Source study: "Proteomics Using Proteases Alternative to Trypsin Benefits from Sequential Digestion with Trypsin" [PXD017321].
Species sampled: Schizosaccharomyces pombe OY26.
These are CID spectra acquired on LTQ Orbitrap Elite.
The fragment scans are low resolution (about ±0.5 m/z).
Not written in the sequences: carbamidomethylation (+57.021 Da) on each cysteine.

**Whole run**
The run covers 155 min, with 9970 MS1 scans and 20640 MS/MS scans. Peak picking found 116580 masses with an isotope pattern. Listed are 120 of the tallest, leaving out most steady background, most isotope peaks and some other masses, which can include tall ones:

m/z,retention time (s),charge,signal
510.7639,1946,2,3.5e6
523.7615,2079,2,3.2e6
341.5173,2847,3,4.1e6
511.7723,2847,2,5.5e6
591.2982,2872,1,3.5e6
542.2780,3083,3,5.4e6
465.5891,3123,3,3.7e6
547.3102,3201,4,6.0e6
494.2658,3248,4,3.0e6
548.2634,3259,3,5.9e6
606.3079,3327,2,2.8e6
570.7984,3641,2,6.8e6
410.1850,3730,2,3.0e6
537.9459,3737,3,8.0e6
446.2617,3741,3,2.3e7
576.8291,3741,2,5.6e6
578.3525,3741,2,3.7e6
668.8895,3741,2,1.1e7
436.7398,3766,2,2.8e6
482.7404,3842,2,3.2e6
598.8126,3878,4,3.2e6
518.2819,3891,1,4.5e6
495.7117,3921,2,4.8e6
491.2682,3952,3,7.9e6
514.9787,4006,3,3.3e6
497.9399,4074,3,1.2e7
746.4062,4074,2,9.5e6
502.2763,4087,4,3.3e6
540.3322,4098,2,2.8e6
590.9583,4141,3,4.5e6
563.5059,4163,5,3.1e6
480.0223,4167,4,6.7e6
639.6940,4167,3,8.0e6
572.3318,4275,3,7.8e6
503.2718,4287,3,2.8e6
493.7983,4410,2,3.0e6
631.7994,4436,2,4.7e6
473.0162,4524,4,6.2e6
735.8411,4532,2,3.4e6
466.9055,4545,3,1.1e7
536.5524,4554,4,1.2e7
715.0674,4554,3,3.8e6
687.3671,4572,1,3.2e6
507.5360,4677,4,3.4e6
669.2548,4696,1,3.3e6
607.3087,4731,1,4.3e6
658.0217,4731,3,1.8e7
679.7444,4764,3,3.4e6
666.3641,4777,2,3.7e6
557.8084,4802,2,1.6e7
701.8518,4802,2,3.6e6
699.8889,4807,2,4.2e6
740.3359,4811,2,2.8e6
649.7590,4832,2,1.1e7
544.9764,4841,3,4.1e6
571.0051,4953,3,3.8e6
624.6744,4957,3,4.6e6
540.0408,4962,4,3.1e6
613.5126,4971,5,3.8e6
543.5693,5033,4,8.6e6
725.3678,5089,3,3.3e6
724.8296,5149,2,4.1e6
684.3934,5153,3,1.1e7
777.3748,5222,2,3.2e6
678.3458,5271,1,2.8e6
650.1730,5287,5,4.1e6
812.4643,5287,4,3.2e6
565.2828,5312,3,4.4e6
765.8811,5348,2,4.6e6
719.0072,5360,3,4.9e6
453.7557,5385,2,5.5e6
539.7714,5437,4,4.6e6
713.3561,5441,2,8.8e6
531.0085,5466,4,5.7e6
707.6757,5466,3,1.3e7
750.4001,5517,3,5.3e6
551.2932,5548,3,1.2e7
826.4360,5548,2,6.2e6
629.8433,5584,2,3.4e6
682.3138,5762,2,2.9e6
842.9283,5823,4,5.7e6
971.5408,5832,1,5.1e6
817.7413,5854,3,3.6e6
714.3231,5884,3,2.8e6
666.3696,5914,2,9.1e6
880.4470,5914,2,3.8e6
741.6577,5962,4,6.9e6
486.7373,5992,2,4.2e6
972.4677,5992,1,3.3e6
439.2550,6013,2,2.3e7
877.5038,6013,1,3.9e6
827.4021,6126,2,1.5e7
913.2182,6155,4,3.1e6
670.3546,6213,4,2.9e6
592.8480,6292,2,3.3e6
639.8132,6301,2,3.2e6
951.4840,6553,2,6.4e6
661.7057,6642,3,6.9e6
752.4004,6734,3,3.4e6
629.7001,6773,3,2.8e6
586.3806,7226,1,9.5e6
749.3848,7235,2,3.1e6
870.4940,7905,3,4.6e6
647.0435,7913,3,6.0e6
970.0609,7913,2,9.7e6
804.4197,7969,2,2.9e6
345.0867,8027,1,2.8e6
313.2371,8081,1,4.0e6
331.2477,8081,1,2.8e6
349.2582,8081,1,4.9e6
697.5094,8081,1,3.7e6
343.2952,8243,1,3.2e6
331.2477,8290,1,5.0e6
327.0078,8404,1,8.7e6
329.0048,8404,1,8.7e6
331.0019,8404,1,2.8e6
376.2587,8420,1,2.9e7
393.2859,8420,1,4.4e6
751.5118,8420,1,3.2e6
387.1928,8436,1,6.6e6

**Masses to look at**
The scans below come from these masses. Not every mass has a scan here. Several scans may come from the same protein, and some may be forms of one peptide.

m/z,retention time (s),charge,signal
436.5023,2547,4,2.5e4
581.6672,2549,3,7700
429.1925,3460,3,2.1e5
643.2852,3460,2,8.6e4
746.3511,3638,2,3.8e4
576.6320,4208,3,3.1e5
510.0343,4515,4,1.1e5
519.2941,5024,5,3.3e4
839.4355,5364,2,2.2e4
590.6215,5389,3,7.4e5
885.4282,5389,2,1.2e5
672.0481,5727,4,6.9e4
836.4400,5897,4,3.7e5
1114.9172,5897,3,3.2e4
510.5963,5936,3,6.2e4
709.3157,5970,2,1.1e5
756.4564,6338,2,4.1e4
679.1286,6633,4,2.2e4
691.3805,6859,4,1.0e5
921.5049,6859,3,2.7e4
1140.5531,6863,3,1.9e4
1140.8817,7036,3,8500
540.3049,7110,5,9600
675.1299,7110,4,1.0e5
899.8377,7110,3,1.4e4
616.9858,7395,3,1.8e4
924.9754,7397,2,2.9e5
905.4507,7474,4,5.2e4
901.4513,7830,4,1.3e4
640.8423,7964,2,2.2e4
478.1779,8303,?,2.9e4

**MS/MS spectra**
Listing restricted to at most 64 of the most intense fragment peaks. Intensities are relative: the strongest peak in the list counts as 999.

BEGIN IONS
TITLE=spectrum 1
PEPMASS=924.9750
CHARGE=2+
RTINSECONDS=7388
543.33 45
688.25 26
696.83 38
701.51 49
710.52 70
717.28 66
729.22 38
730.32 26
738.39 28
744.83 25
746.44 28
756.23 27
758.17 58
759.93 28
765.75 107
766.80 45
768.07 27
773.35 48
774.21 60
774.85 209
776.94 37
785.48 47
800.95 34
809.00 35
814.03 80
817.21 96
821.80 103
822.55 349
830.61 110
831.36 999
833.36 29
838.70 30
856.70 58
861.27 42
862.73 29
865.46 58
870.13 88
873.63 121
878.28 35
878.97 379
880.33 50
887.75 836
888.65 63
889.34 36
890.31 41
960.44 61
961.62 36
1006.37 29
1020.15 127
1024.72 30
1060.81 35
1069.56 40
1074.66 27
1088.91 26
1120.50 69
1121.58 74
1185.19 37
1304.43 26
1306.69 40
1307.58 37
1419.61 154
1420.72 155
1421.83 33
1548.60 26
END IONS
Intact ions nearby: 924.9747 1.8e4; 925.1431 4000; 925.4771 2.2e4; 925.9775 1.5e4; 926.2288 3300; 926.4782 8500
Ranking: {"DFGGTNLRVCWIQLLG": "98%"}
Annotation: y5 543.33, y7 889.34, b8 861.27, b9 960.44, b10 1120.50, b11 1306.69, b12 1419.61, b13^2+ 774.85, b14^2+ 831.36, b15^2+ 887.75, b7-NH3 688.25, a8 833.36, b9 13C 961.62, b11 13C 1307.58, b12 13C 1420.72

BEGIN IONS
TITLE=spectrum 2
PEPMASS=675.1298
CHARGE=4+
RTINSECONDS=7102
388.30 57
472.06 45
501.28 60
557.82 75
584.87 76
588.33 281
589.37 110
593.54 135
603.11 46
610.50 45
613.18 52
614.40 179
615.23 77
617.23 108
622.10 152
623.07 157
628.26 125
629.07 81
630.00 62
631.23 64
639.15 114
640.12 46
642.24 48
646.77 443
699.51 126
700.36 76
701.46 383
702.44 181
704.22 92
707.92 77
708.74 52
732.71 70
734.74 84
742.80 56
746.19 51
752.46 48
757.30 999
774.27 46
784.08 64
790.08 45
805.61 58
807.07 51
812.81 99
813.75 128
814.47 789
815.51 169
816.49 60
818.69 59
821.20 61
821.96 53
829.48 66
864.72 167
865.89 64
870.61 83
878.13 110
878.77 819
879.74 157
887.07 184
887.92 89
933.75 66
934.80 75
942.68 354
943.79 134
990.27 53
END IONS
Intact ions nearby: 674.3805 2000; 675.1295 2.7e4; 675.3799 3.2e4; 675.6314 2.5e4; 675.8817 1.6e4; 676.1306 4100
Ranking: {"DMLREALRELIGDNEKLISIGIAK": "99%"}
Annotation: y4 388.30, y5 501.28, y6 588.33, y7 701.46, y8 814.47, y11^2+ 593.54, b7 829.48, b10^2+ 614.40, b12^2+ 699.51, b13^2+ 757.30, b15^2+ 878.77, b18^3+ 704.22, b5-NH3 628.26, y9 or b16^2+ 942.68, y6 13C 589.37, y7 13C 702.44, y8 13C 815.51

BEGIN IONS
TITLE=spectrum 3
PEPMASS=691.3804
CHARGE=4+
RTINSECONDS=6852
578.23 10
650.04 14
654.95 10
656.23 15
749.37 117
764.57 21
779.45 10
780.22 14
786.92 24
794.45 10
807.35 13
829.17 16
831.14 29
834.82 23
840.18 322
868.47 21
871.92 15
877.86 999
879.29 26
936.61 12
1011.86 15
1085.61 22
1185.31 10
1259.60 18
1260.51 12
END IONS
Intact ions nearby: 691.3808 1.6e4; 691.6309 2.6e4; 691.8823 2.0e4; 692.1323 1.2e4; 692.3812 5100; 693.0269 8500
Ranking: {"DFAQFLTEGFKARNLPIRIEAVIN": "30%", "none of these": "70%"}
Annotation: b22^3+ 840.18, y15-H2O^2+ 868.47, y15^2+ or b23^3+ 877.86

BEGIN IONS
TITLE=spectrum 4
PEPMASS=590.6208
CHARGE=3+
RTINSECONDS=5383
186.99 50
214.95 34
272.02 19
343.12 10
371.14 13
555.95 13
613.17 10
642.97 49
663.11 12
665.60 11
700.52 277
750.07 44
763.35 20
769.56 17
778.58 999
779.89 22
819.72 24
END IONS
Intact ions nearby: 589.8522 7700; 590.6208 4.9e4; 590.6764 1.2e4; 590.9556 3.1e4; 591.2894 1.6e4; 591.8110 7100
Ranking: {"DVGVDGSLVEHYPHFV": "90%"}
Annotation: y11^2+ 642.97, y12^2+ 700.52, y13^2+ 750.07, y14^2+ 778.58, b2 214.95, b3 272.02, b4 371.14, a2 186.99

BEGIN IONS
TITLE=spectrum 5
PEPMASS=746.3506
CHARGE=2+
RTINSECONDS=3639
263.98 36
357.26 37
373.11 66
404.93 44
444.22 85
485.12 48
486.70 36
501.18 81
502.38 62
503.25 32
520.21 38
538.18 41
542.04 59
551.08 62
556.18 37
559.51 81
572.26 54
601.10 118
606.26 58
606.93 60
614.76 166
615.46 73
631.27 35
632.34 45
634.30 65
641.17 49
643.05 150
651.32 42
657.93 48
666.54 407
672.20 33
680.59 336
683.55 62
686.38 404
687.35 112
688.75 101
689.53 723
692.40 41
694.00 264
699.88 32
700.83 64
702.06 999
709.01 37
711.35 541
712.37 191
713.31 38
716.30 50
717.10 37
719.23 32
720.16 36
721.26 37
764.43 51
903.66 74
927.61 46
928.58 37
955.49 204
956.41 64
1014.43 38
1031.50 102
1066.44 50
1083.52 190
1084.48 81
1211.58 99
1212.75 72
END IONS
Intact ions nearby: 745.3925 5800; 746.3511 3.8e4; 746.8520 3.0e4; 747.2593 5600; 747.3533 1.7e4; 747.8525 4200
Ranking: {"[+42.0106]-MNRQRPFQQMN": "98%"}
Annotation: y2 263.98, y4 520.21, y6 764.43, b3 444.22, b4 572.26, b9^2+ 614.76, b10^2+ 680.59, y8-NH3 1031.50, b5-NH3 711.35, b7-NH3 955.49, b8-NH3 1083.52, b9-NH3 1211.58, b5-NH3 13C 712.37, b7-NH3 13C 956.41, b8-NH3 13C 1084.48, b9-NH3 13C 1212.75

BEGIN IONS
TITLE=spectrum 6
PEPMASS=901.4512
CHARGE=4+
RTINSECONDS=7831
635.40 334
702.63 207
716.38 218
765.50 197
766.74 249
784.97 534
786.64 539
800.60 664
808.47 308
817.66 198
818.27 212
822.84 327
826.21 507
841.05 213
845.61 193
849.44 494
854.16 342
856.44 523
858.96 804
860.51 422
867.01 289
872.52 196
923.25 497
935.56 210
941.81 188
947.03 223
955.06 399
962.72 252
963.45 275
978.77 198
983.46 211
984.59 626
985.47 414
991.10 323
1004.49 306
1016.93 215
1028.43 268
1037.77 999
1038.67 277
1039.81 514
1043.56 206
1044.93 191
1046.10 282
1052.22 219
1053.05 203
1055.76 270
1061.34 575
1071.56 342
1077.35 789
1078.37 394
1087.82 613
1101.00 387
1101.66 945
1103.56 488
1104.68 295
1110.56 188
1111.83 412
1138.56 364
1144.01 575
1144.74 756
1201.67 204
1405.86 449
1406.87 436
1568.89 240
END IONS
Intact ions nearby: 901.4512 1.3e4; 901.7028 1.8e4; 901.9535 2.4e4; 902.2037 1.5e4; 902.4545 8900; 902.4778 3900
Ranking: {"[+42.0106]-MEANFQQAVKKLVNDFEYPTESLREAVKEF": "99%"}
Annotation: y12 1405.86, y13 1568.89, y13^2+ 784.97, y14^2+ 849.44, y15^2+ 923.25, y17^2+ 1037.77, y27^3+ 1077.35, y28^3+ 1101.00, b9 1061.34, b13^2+ 765.50, b28^3+ 1103.56, y19^2+ or y29^3+ 1144.01, y12 13C 1406.87

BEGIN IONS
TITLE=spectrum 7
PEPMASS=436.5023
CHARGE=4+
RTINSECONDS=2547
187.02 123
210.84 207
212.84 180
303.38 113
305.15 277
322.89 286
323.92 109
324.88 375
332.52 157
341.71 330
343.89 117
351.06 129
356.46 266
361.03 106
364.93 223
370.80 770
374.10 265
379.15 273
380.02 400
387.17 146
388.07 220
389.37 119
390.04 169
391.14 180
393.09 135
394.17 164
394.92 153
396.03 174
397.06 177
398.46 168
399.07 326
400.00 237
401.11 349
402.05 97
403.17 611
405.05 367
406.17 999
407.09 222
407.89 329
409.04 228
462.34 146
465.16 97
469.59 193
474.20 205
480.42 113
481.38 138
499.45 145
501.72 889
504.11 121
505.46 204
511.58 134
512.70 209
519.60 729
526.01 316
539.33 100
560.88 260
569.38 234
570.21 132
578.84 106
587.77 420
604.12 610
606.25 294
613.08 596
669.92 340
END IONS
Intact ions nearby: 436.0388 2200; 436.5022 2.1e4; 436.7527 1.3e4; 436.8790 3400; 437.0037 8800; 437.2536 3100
Ranking: {"DVRAKPRNISSLTGTK": "99%"}
Annotation: y3 305.15, y4 406.17, y6 606.25, y11^2+ 587.77, b9^2+ 526.01, b10^2+ 569.38, b10^3+ 380.02, b11^2+ 613.08, a2 187.02, y4 13C 407.09

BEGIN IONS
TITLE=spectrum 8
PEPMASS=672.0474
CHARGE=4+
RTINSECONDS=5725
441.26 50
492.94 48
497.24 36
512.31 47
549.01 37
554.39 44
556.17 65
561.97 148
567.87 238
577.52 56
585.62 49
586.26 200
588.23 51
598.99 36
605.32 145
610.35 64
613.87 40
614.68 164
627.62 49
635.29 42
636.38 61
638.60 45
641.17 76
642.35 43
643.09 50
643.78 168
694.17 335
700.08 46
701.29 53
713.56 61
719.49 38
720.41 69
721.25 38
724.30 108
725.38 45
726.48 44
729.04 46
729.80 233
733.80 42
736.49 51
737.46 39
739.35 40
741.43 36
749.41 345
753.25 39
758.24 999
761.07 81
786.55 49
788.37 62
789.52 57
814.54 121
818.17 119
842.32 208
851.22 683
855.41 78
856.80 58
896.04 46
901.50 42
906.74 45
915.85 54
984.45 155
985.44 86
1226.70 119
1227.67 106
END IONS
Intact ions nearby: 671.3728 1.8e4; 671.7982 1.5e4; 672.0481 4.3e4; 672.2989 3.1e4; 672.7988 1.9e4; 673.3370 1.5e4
Ranking: {"DHMLINMEWGATDFSCLHSTRY as its M+1 isotope": "98%"}
Annotation: y10^2+ 643.78, y11^2+ 694.17, y12^2+ 729.80, y14^2+ 851.22, y14^3+ 567.87, b4 497.24, b5 610.35, b6 724.30, b7 855.41, b8 984.45, b10^2+ 614.68, b9^2+ or y9^2+ 586.26, y13^2+ or b13^2+ 758.24, b6 13C 725.38, b8 13C 985.44

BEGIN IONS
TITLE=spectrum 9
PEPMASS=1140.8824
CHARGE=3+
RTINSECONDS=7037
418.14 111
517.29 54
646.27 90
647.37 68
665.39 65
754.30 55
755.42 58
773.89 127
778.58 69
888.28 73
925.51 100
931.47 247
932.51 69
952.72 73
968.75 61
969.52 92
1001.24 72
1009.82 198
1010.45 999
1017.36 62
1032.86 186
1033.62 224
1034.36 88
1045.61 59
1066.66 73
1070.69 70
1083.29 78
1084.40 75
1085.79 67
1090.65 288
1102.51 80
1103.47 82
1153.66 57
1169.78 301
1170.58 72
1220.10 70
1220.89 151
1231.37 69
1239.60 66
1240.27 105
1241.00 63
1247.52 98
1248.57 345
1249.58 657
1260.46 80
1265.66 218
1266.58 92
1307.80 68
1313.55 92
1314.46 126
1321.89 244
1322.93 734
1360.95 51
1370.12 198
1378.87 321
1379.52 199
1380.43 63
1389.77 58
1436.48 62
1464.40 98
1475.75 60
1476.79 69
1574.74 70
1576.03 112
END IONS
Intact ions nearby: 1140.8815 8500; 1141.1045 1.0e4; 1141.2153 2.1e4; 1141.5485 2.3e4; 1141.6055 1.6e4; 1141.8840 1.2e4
Ranking: {"DTFMGIIFGTGTNGAYVEQMN[+0.9840]QIPKLAGKCTG": "25%", "DTFMGIIFGTGTNGAYVEQMNQ[+0.9840]IPKLAGKCTG": "25%", "DTFMGIIFGTGTNGAYVEQ[+0.9840]MNQIPKLAGKCTG": "20%", "DTFMGIIFGTGTN[+0.9840]GAYVEQMNQIPKLAGKCTG": "10%", "none of these": "20%"}
Too few site-determining ions to place the modification firmly.
Annotation, taking the likeliest candidate: y8^2+ 418.14, y9 931.47, y14^2+ 773.89, y16^2+ 888.28, y17^2+ 969.52, y19^2+ 1033.62, y20^2+ 1090.65, y22^2+ 1169.78, y23^2+ 1220.10, y24^2+ 1248.57, y25^2+ 1321.89, y26^2+ 1378.87, y31^3+ 1102.51, b6 665.39, b8 925.51, y24-H2O^2+ 1239.60, y26-NH3^2+ or y26-H2O^2+ 1370.12, y9 13C 932.51

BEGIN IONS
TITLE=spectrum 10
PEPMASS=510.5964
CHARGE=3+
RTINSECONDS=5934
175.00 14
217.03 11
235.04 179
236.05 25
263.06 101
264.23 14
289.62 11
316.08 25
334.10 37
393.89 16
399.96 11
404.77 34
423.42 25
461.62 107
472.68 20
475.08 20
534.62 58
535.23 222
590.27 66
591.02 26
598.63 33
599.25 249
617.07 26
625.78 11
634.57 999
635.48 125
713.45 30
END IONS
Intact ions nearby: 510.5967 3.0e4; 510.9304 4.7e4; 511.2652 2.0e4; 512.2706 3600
Ranking: {"DFAQFLTEGFKAR": "99%"}
Annotation: y7^2+ 404.77, y8^2+ 461.62, y9^2+ 535.23, y10^2+ 599.25, y11^2+ 634.57, y11^3+ 423.42, b2 263.06, b3 334.10, b3-H2O 316.08, a2 235.04

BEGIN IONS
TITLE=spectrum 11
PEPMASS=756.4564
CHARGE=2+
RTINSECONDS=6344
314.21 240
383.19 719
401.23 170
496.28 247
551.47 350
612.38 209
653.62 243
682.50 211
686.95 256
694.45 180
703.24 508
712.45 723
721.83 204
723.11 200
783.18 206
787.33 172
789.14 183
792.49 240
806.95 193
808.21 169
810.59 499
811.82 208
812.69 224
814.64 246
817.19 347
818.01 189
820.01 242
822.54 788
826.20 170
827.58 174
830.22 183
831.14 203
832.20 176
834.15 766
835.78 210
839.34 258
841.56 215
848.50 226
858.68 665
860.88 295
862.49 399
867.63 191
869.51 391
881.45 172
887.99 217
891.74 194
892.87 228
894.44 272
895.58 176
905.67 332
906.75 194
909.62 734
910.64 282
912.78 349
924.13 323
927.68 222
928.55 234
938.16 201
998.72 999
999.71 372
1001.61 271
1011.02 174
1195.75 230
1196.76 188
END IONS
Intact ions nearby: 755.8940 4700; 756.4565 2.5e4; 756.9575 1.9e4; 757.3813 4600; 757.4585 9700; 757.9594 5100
Ranking: {"[+42.0106]-SLASLPLEKLTKVA": "90%"}
Annotation: y9 998.72, b3 314.21, b4 401.23, b11 1195.75, b4-H2O 383.19, b5-H2O 496.28, y9 13C 999.71, b11 13C 1196.76

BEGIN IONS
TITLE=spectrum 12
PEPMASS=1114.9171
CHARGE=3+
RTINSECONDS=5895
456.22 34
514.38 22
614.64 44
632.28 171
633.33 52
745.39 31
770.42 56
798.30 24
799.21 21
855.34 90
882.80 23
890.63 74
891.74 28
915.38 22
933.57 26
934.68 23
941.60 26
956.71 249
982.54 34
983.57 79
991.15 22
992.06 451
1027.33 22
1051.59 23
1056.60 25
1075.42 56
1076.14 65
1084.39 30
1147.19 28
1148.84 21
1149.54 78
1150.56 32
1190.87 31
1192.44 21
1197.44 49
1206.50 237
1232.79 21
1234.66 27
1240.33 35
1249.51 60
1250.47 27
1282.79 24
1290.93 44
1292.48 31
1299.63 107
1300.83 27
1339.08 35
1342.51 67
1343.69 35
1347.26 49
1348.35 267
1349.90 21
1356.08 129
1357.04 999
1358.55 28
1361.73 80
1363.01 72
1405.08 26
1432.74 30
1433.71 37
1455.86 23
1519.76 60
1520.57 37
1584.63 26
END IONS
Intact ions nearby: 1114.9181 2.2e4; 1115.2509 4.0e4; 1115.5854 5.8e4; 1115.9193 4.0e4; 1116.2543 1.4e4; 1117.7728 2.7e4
Ranking: {"DELRQKGLQKNGEVLAMAPAFISTLPTGAETG": "90%"}
Annotation: y7 632.28, y8 745.39, y10 933.57, y14 1361.73, y15 1432.74, b4 514.38, b6 770.42, b15^2+ 855.34, b16^2+ 890.63, b24^2+ 1299.63, b25^2+ 1356.08, b9-NH3 1051.59, y7 13C 633.33

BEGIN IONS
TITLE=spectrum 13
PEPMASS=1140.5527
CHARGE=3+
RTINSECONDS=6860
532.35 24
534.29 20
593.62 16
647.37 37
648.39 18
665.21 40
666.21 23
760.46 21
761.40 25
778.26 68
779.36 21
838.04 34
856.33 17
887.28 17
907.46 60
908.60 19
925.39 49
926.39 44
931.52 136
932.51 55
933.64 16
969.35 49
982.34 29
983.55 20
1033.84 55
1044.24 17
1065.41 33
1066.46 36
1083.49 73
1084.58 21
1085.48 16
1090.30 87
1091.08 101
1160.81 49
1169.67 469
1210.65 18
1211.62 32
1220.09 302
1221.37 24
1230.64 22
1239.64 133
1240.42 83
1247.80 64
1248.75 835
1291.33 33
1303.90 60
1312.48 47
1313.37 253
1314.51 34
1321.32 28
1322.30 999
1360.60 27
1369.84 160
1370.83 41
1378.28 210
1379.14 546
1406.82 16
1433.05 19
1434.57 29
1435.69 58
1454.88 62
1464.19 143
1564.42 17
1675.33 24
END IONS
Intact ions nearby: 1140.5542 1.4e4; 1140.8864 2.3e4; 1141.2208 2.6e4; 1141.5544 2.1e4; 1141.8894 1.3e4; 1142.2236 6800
Ranking: {"DTFMGIIFGTGTNGAYVEQMNQIPKLAGKCTG": "90%"}
Annotation: y9 931.52, y15^2+ 838.04, y20^2+ 1090.30, y23^2+ 1220.09, y26^2+ 1378.28, b6 665.21, b7 778.26, b8 925.39, b9 982.34, b10 1083.49, b6-H2O 647.37, b8-H2O 907.46, b10-H2O 1065.41, b6-H2O 13C 648.39, b6 13C 666.21, b7 13C 779.36, b8-H2O 13C 908.60, y9 13C 932.51, b10 13C 1084.58

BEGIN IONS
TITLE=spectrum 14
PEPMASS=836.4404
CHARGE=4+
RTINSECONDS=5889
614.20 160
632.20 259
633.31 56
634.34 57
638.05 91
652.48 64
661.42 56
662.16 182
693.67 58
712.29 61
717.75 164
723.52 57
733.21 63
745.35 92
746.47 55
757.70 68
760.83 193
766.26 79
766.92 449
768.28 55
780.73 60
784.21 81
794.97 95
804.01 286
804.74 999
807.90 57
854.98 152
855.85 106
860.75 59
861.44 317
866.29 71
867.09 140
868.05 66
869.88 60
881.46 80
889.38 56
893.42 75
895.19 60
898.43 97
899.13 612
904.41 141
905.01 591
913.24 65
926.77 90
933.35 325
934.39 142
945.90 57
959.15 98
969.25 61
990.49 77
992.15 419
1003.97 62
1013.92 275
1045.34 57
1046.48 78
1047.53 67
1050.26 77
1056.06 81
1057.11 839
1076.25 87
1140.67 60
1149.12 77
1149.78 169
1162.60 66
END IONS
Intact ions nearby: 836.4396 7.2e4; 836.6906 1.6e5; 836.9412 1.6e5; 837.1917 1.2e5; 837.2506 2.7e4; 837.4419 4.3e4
The same neutral mass as scan 12, at another charge and at about the same time. Recurring here: that scan's b15^2+, y7, y8 and y10.
Ranking: {"DELRQKGLQKNGEVLAMAPAFISTLPTGAETG": "90%"}
Annotation: y7 632.20, y8 745.35, y10 933.35, y11 1046.48, b15^2+ 854.98, b21^2+ 1149.12, b16-H2O^2+ 881.46, y7-H2O or a5 614.20, y7 13C 633.31, y8 13C 746.47, y10 13C 934.39

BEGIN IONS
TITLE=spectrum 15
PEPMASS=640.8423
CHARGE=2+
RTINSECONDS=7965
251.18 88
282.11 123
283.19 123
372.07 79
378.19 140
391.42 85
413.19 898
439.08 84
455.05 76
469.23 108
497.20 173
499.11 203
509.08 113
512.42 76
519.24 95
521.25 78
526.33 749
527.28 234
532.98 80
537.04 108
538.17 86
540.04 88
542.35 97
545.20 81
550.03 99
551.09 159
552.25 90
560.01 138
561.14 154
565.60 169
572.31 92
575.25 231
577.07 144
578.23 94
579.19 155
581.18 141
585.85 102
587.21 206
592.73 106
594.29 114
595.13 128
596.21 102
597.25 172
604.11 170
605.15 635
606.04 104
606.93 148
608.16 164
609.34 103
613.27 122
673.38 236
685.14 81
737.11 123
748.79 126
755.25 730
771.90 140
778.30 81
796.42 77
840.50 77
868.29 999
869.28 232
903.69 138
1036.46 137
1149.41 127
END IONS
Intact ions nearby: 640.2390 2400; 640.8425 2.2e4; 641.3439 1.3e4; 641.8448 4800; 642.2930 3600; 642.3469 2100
Ranking: {"DYVTEFIPALL": "99%"}
Annotation: y4 413.19, y5 526.33, y6 673.38, b3 378.19, b5 608.16, b6 755.25, b7 868.29, b9 1036.46, a7 840.50, y5 13C 527.28, b7 13C 869.28

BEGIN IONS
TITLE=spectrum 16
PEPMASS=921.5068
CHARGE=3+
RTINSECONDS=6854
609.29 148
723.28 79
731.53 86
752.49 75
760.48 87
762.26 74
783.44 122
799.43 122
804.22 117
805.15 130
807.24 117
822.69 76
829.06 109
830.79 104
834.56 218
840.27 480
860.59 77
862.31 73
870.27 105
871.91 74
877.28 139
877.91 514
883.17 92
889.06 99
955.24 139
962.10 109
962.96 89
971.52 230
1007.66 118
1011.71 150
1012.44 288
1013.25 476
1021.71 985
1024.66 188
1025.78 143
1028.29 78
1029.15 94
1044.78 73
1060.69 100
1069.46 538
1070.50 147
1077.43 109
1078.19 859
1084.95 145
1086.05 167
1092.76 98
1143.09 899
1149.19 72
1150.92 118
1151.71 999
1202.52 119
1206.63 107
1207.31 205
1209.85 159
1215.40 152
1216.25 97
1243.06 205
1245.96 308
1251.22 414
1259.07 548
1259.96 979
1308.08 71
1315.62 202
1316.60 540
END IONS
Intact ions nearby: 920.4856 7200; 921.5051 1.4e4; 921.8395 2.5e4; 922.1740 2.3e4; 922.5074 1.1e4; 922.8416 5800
Ranking: {"DFAQFLTEGFKARNLPIRIEAVIN": "85%", "none of these": "15%"}
Annotation: y9 1024.66, y14^2+ 804.22, y21^2+ 1215.40, b5 609.29, b15^2+ 870.27, b21^2+ 1209.85, b22^2+ 1259.07, y9-NH3 1007.66, y15^2+ or b23^3+ 877.91, y9 13C 1025.78

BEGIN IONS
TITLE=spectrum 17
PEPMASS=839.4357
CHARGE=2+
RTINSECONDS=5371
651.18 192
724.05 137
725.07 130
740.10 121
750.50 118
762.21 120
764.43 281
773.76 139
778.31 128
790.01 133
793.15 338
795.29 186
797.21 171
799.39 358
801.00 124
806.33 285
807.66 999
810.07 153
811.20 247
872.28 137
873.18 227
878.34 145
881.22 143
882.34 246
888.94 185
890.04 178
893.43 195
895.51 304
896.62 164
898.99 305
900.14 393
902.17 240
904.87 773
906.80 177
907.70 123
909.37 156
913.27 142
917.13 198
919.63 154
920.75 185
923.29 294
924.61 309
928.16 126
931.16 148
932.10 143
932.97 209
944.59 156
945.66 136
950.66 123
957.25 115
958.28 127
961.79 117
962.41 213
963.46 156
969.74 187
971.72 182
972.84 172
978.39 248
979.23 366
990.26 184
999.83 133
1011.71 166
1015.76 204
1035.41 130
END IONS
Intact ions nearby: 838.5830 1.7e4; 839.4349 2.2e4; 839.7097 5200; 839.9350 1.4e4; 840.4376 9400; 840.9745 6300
Ranking: {"[+42.0106]-M[+15.9949]EANFQQAVKKLVN": "40%", "none of these": "60%"}
Annotation: b5 651.18, b8 978.39, b6-NH3 762.21

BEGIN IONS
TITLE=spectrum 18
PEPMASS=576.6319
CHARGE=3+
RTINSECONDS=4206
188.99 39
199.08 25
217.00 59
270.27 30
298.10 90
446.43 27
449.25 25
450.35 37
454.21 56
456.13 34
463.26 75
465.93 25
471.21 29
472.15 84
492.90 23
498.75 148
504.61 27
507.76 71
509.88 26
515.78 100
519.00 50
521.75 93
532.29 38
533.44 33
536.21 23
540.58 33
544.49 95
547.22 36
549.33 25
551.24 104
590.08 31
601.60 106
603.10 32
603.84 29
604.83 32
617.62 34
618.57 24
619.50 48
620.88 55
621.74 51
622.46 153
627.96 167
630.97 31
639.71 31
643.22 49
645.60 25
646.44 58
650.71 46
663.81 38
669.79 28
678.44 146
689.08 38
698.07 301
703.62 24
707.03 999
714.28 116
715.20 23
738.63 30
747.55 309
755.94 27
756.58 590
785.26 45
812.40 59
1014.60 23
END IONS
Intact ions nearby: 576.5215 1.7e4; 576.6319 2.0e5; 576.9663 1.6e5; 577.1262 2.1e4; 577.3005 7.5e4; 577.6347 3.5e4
Ranking: {"DTVGTLVTRAYTSKES": "99%"}
Annotation: y5 551.24, y6 714.28, y7 785.26, y8^2+ 471.21, y9^2+ 521.75, y11^2+ 627.96, y12^2+ 678.44, y13^2+ 707.03, y14^2+ 756.58, b9^2+ 472.15, b10 1014.60, b10^2+ 507.76, b14^2+ 747.55, y13-H2O^2+ 698.07, b2-H2O 199.08, b3-H2O 298.10, b5-H2O 456.13, a2 188.99, y6 13C 715.20

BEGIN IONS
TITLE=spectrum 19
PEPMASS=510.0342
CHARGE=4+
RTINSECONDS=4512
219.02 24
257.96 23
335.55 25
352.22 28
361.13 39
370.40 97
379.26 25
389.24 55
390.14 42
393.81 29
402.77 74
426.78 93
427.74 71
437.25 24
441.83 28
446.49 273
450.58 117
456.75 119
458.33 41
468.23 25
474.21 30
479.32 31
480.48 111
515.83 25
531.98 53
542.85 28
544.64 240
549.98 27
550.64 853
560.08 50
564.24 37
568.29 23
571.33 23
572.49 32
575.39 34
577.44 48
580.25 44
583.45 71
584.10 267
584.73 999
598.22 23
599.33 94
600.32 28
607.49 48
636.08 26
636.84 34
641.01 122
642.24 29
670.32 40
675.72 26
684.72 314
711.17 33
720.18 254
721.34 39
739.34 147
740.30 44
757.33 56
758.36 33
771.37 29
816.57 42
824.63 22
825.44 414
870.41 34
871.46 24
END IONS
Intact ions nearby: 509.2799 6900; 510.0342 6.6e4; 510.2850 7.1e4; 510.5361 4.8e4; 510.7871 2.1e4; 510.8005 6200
Ranking: {"MSAVPIASLYLSTGRAGKKS": "99%"}
Annotation: y9^2+ 446.49, y11^2+ 584.73, y12^2+ 641.01, y13^2+ 684.72, y13^3+ 456.75, y14^2+ 720.18, y14^3+ 480.48, y16^2+ 825.44, y16^3+ 550.64, b2 219.02, b4 389.24, b6 599.33, b7 670.32, b8 757.33, b9 870.41, b8-H2O 739.34, b6 13C 600.32, b8-H2O 13C 740.30, b8 13C 758.36, b9 13C 871.46

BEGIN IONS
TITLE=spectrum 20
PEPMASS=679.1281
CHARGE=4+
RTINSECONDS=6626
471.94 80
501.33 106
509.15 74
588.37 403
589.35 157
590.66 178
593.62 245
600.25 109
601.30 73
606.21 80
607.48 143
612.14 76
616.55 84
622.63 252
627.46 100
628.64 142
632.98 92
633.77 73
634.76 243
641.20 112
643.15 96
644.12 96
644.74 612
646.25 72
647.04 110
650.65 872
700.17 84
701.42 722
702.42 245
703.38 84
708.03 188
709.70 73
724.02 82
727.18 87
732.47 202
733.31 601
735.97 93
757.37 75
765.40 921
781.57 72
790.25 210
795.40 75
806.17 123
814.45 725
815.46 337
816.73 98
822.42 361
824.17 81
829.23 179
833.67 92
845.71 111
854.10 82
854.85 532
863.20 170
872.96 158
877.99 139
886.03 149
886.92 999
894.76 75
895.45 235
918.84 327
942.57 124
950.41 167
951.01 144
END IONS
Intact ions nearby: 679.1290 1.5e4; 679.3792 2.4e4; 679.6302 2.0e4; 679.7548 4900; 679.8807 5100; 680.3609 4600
Against scan 2, the neutral mass is about 15.99 Da heavier. Shared peaks include that scan's y5, y6, y7 and y8. Shifted by that mass, divided by the ion's charge: scan 2's b15^2+ to 886.92.
Ranking: {"DM[+15.9949]LREALRELIGDNEKLISIGIAK": "90%"}
Annotation: y5 501.33, y6 588.37, y7 701.42, y8 814.45, y9 942.57, y12^2+ 650.65, y14^2+ 735.97, b6 732.47, b15^2+ 886.92, b16^2+ 950.41, y6 13C 589.35, y7 13C 702.42, y8 13C 815.46

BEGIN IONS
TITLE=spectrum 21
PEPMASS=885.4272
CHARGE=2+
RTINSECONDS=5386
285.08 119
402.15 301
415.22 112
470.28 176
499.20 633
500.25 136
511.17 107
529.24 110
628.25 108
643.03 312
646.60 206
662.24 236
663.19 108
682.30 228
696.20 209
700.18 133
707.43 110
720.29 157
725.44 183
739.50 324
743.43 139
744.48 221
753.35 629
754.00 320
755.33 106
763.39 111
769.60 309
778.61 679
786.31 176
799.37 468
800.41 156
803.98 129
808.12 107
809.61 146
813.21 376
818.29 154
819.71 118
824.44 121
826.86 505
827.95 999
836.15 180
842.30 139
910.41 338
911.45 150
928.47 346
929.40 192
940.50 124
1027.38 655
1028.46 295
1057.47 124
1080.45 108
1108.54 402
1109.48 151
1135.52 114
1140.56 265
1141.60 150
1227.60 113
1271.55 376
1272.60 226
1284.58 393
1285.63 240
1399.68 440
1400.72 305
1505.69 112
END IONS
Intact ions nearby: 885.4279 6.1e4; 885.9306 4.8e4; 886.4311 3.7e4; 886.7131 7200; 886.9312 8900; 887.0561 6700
Ranking: {"DVGVDGSLVEHYPHFV": "99%"}
Annotation: y3 402.15, y4 499.20, y5 662.24, y6 799.37, y7 928.47, y8 1027.38, y9 1140.56, y10 1227.60, y11 1284.58, y11^2+ 643.03, y12 1399.68, y14^2+ 778.61, y15^2+ 827.95, b8 743.43, b9 842.30, b11 1108.54, b12 1271.55, b14 1505.69, b14^2+ 753.35, b15^2+ 826.86, y7-H2O 910.41, b9-H2O 824.44, y4 13C 500.25, y5 13C 663.19, y6 13C 800.41, y7-H2O 13C 911.45, y7 13C 929.40, y8 13C 1028.46, b11 13C 1109.48, y9 13C 1141.60, b12 13C 1272.60, y11 13C 1285.63, y12 13C 1400.72

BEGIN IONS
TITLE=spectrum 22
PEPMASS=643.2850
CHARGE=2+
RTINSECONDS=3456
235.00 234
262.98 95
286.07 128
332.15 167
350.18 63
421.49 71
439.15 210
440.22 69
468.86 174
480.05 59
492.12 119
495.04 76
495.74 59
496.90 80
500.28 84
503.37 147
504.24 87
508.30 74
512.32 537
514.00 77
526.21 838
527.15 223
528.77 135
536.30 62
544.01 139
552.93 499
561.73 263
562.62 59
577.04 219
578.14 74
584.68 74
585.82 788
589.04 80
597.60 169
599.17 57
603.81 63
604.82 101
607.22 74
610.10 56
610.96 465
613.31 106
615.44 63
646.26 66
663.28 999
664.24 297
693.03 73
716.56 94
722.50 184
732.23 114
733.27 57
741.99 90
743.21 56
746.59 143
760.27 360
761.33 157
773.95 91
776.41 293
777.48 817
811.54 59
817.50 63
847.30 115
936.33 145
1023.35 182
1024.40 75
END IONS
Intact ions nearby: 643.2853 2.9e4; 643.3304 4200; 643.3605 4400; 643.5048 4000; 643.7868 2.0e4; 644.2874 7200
Ranking: {"DFSCLHSTRY": "99%"}
Annotation: y3 439.15, y4 526.21, y5 663.28, y6 776.41, y7 936.33, y7^2+ 468.86, y8 1023.35, y8^2+ 512.32, y9^2+ 585.82, b2 262.98, b3 350.18, b6 760.27, b7 847.30, b9^2+ 552.93, y4-H2O 508.30, y5-NH3 646.26, y8-H2O^2+ 503.37, b4-H2O 492.12, a2 235.00, a6 732.23, b3-H2O or y5^2+ 332.15, y3 13C 440.22, y4 13C 527.15, y5 13C 664.24, b6 13C 761.33, y8 13C 1024.40

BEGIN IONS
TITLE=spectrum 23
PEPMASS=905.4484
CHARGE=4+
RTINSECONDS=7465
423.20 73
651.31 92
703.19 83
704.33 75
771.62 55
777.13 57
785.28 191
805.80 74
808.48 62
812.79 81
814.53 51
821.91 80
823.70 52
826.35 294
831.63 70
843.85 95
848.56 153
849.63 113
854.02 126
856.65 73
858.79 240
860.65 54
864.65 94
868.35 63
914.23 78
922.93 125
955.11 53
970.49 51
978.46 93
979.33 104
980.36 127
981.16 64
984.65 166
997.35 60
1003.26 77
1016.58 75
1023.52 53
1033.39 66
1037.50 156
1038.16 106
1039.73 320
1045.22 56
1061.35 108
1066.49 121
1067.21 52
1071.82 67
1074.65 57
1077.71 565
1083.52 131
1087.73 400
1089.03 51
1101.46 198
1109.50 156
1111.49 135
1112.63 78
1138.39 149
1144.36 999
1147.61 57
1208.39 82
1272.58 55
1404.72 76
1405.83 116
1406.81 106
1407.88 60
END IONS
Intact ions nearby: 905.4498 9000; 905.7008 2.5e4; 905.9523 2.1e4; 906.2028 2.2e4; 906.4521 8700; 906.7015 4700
Compared with scan 6, this peptide measures about 15.99 Da heavier. Shared peaks include scan 6's y12, y15^2+ and y17^2+.
Ranking: {"[+42.0106]-M[+15.9949]EANFQQAVKKLVNDFEYPTESLREAVKEF": "90%"}
Annotation: y3 423.20, y12 1405.83, y15^2+ 922.93, y16^2+ 980.36, y17^2+ 1037.50, b5 651.31, b8 978.46, b27^3+ 1066.49, b9 or y27^3+ 1077.71, y12 13C 1406.81

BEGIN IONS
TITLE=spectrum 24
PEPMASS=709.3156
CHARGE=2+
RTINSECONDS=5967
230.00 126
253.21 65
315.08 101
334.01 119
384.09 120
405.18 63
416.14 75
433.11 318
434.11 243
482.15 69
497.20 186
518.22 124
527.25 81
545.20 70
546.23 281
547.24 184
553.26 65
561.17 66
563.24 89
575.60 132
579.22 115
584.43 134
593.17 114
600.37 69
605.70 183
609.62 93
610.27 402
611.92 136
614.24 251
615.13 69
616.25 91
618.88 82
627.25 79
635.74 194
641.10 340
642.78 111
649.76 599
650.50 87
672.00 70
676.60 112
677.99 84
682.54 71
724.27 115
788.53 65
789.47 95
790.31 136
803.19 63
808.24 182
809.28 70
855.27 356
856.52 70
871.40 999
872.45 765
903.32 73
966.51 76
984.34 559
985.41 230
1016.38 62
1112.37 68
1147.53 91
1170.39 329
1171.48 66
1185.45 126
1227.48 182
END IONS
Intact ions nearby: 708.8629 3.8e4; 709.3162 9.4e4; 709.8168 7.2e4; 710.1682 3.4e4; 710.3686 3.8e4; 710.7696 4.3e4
Ranking: {"DHMLINMEWGAT": "99%"}
Annotation: y4 434.11, y5 563.24, y7 808.24, b2 253.21, b3 384.09, b4 497.20, b5 610.27, b6 724.27, b7 855.27, b8 984.34, b9 1170.39, b10 1227.48, b10^2+ 614.24, b11^2+ 649.76, y3-H2O 230.00, y4-H2O 416.14, y5-H2O 545.20, y7-H2O 790.31, y8-H2O 903.32, y9-H2O 1016.38, y10-H2O 1147.53, b5-NH3 593.17, y7 13C 809.28, b8 13C 985.41, b9 13C 1171.48

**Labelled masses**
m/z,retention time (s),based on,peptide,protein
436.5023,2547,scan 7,DVRAKPRNISSLTGTK,phb2
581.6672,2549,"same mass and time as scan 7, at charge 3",DVRAKPRNISSLTGTK,phb2
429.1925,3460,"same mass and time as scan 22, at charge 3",DFSCLHSTRY,hxk2
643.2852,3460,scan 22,DFSCLHSTRY,hxk2
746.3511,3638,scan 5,[+42.0106]-MNRQRPFQQMN,phb2
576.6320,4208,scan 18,DTVGTLVTRAYTSKES,hxk2
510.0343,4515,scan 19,MSAVPIASLYLSTGRAGKKS,hxk2
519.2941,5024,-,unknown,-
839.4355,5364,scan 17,[+42.0106]-M[+15.9949]EANFQQAVKKLVN (only a guess),"hxk2, if the peptide is right"
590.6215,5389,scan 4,DVGVDGSLVEHYPHFV,hxk2
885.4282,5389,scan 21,DVGVDGSLVEHYPHFV,hxk2
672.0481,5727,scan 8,DHMLINMEWGATDFSCLHSTRY as its M+1 isotope,hxk2
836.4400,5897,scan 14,DELRQKGLQKNGEVLAMAPAFISTLPTGAETG,hxk2
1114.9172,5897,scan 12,DELRQKGLQKNGEVLAMAPAFISTLPTGAETG,hxk2
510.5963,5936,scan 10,DFAQFLTEGFKAR,hxk2
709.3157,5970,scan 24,DHMLINMEWGAT,hxk2
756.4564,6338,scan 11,[+42.0106]-SLASLPLEKLTKVA,sip1
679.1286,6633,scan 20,DM[+15.9949]LREALRELIGDNEKLISIGIAK,hxk2
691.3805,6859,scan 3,DFAQFLTEGFKARNLPIRIEAVIN (only a guess),"hxk2, if the peptide is right"
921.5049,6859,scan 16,DFAQFLTEGFKARNLPIRIEAVIN,hxk2
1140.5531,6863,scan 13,DTFMGIIFGTGTNGAYVEQMNQIPKLAGKCTG,hxk2
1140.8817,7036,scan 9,DTFMGIIFGTGTNGAYVEQMN[+0.9840]QIPKLAGKCTG (only a guess),"hxk2, if the peptide is right"
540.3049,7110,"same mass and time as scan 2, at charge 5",DMLREALRELIGDNEKLISIGIAK,hxk2
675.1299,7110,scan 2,DMLREALRELIGDNEKLISIGIAK,hxk2
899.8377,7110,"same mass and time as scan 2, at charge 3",DMLREALRELIGDNEKLISIGIAK,hxk2
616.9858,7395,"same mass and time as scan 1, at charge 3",DFGGTNLRVCWIQLLG,hxk2
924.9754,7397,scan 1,DFGGTNLRVCWIQLLG,hxk2
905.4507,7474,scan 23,[+42.0106]-M[+15.9949]EANFQQAVKKLVNDFEYPTESLREAVKEF,hxk2
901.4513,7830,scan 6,[+42.0106]-MEANFQQAVKKLVNDFEYPTESLREAVKEF,hxk2
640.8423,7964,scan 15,DYVTEFIPALL,sip1
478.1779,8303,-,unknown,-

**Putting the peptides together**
- Scans 1, 2, 4, 6, 8, 10, 12, 13, 14, 16, 18, 19, 20, 21, 22, 23 and 24: 13 peptides of Hexokinase-2 (hxk2, P50521). These scans cover residues 1-62, 68-83, 173-266 and 374-433 of its 455 residues. Scans 3, 9 and 17 may belong here too.
- Scans 5 and 7: 2 peptides of Prohibitin-2 (phb2, O94550). These scans cover residues 1-11 and 86-101 of its 288 residues.
- Scans 11 and 15: 2 peptides of Pof6 interactor protein 1 (sip1, O42998). These scans cover residues 2-15 and 1832-1842 of its 1919 residues.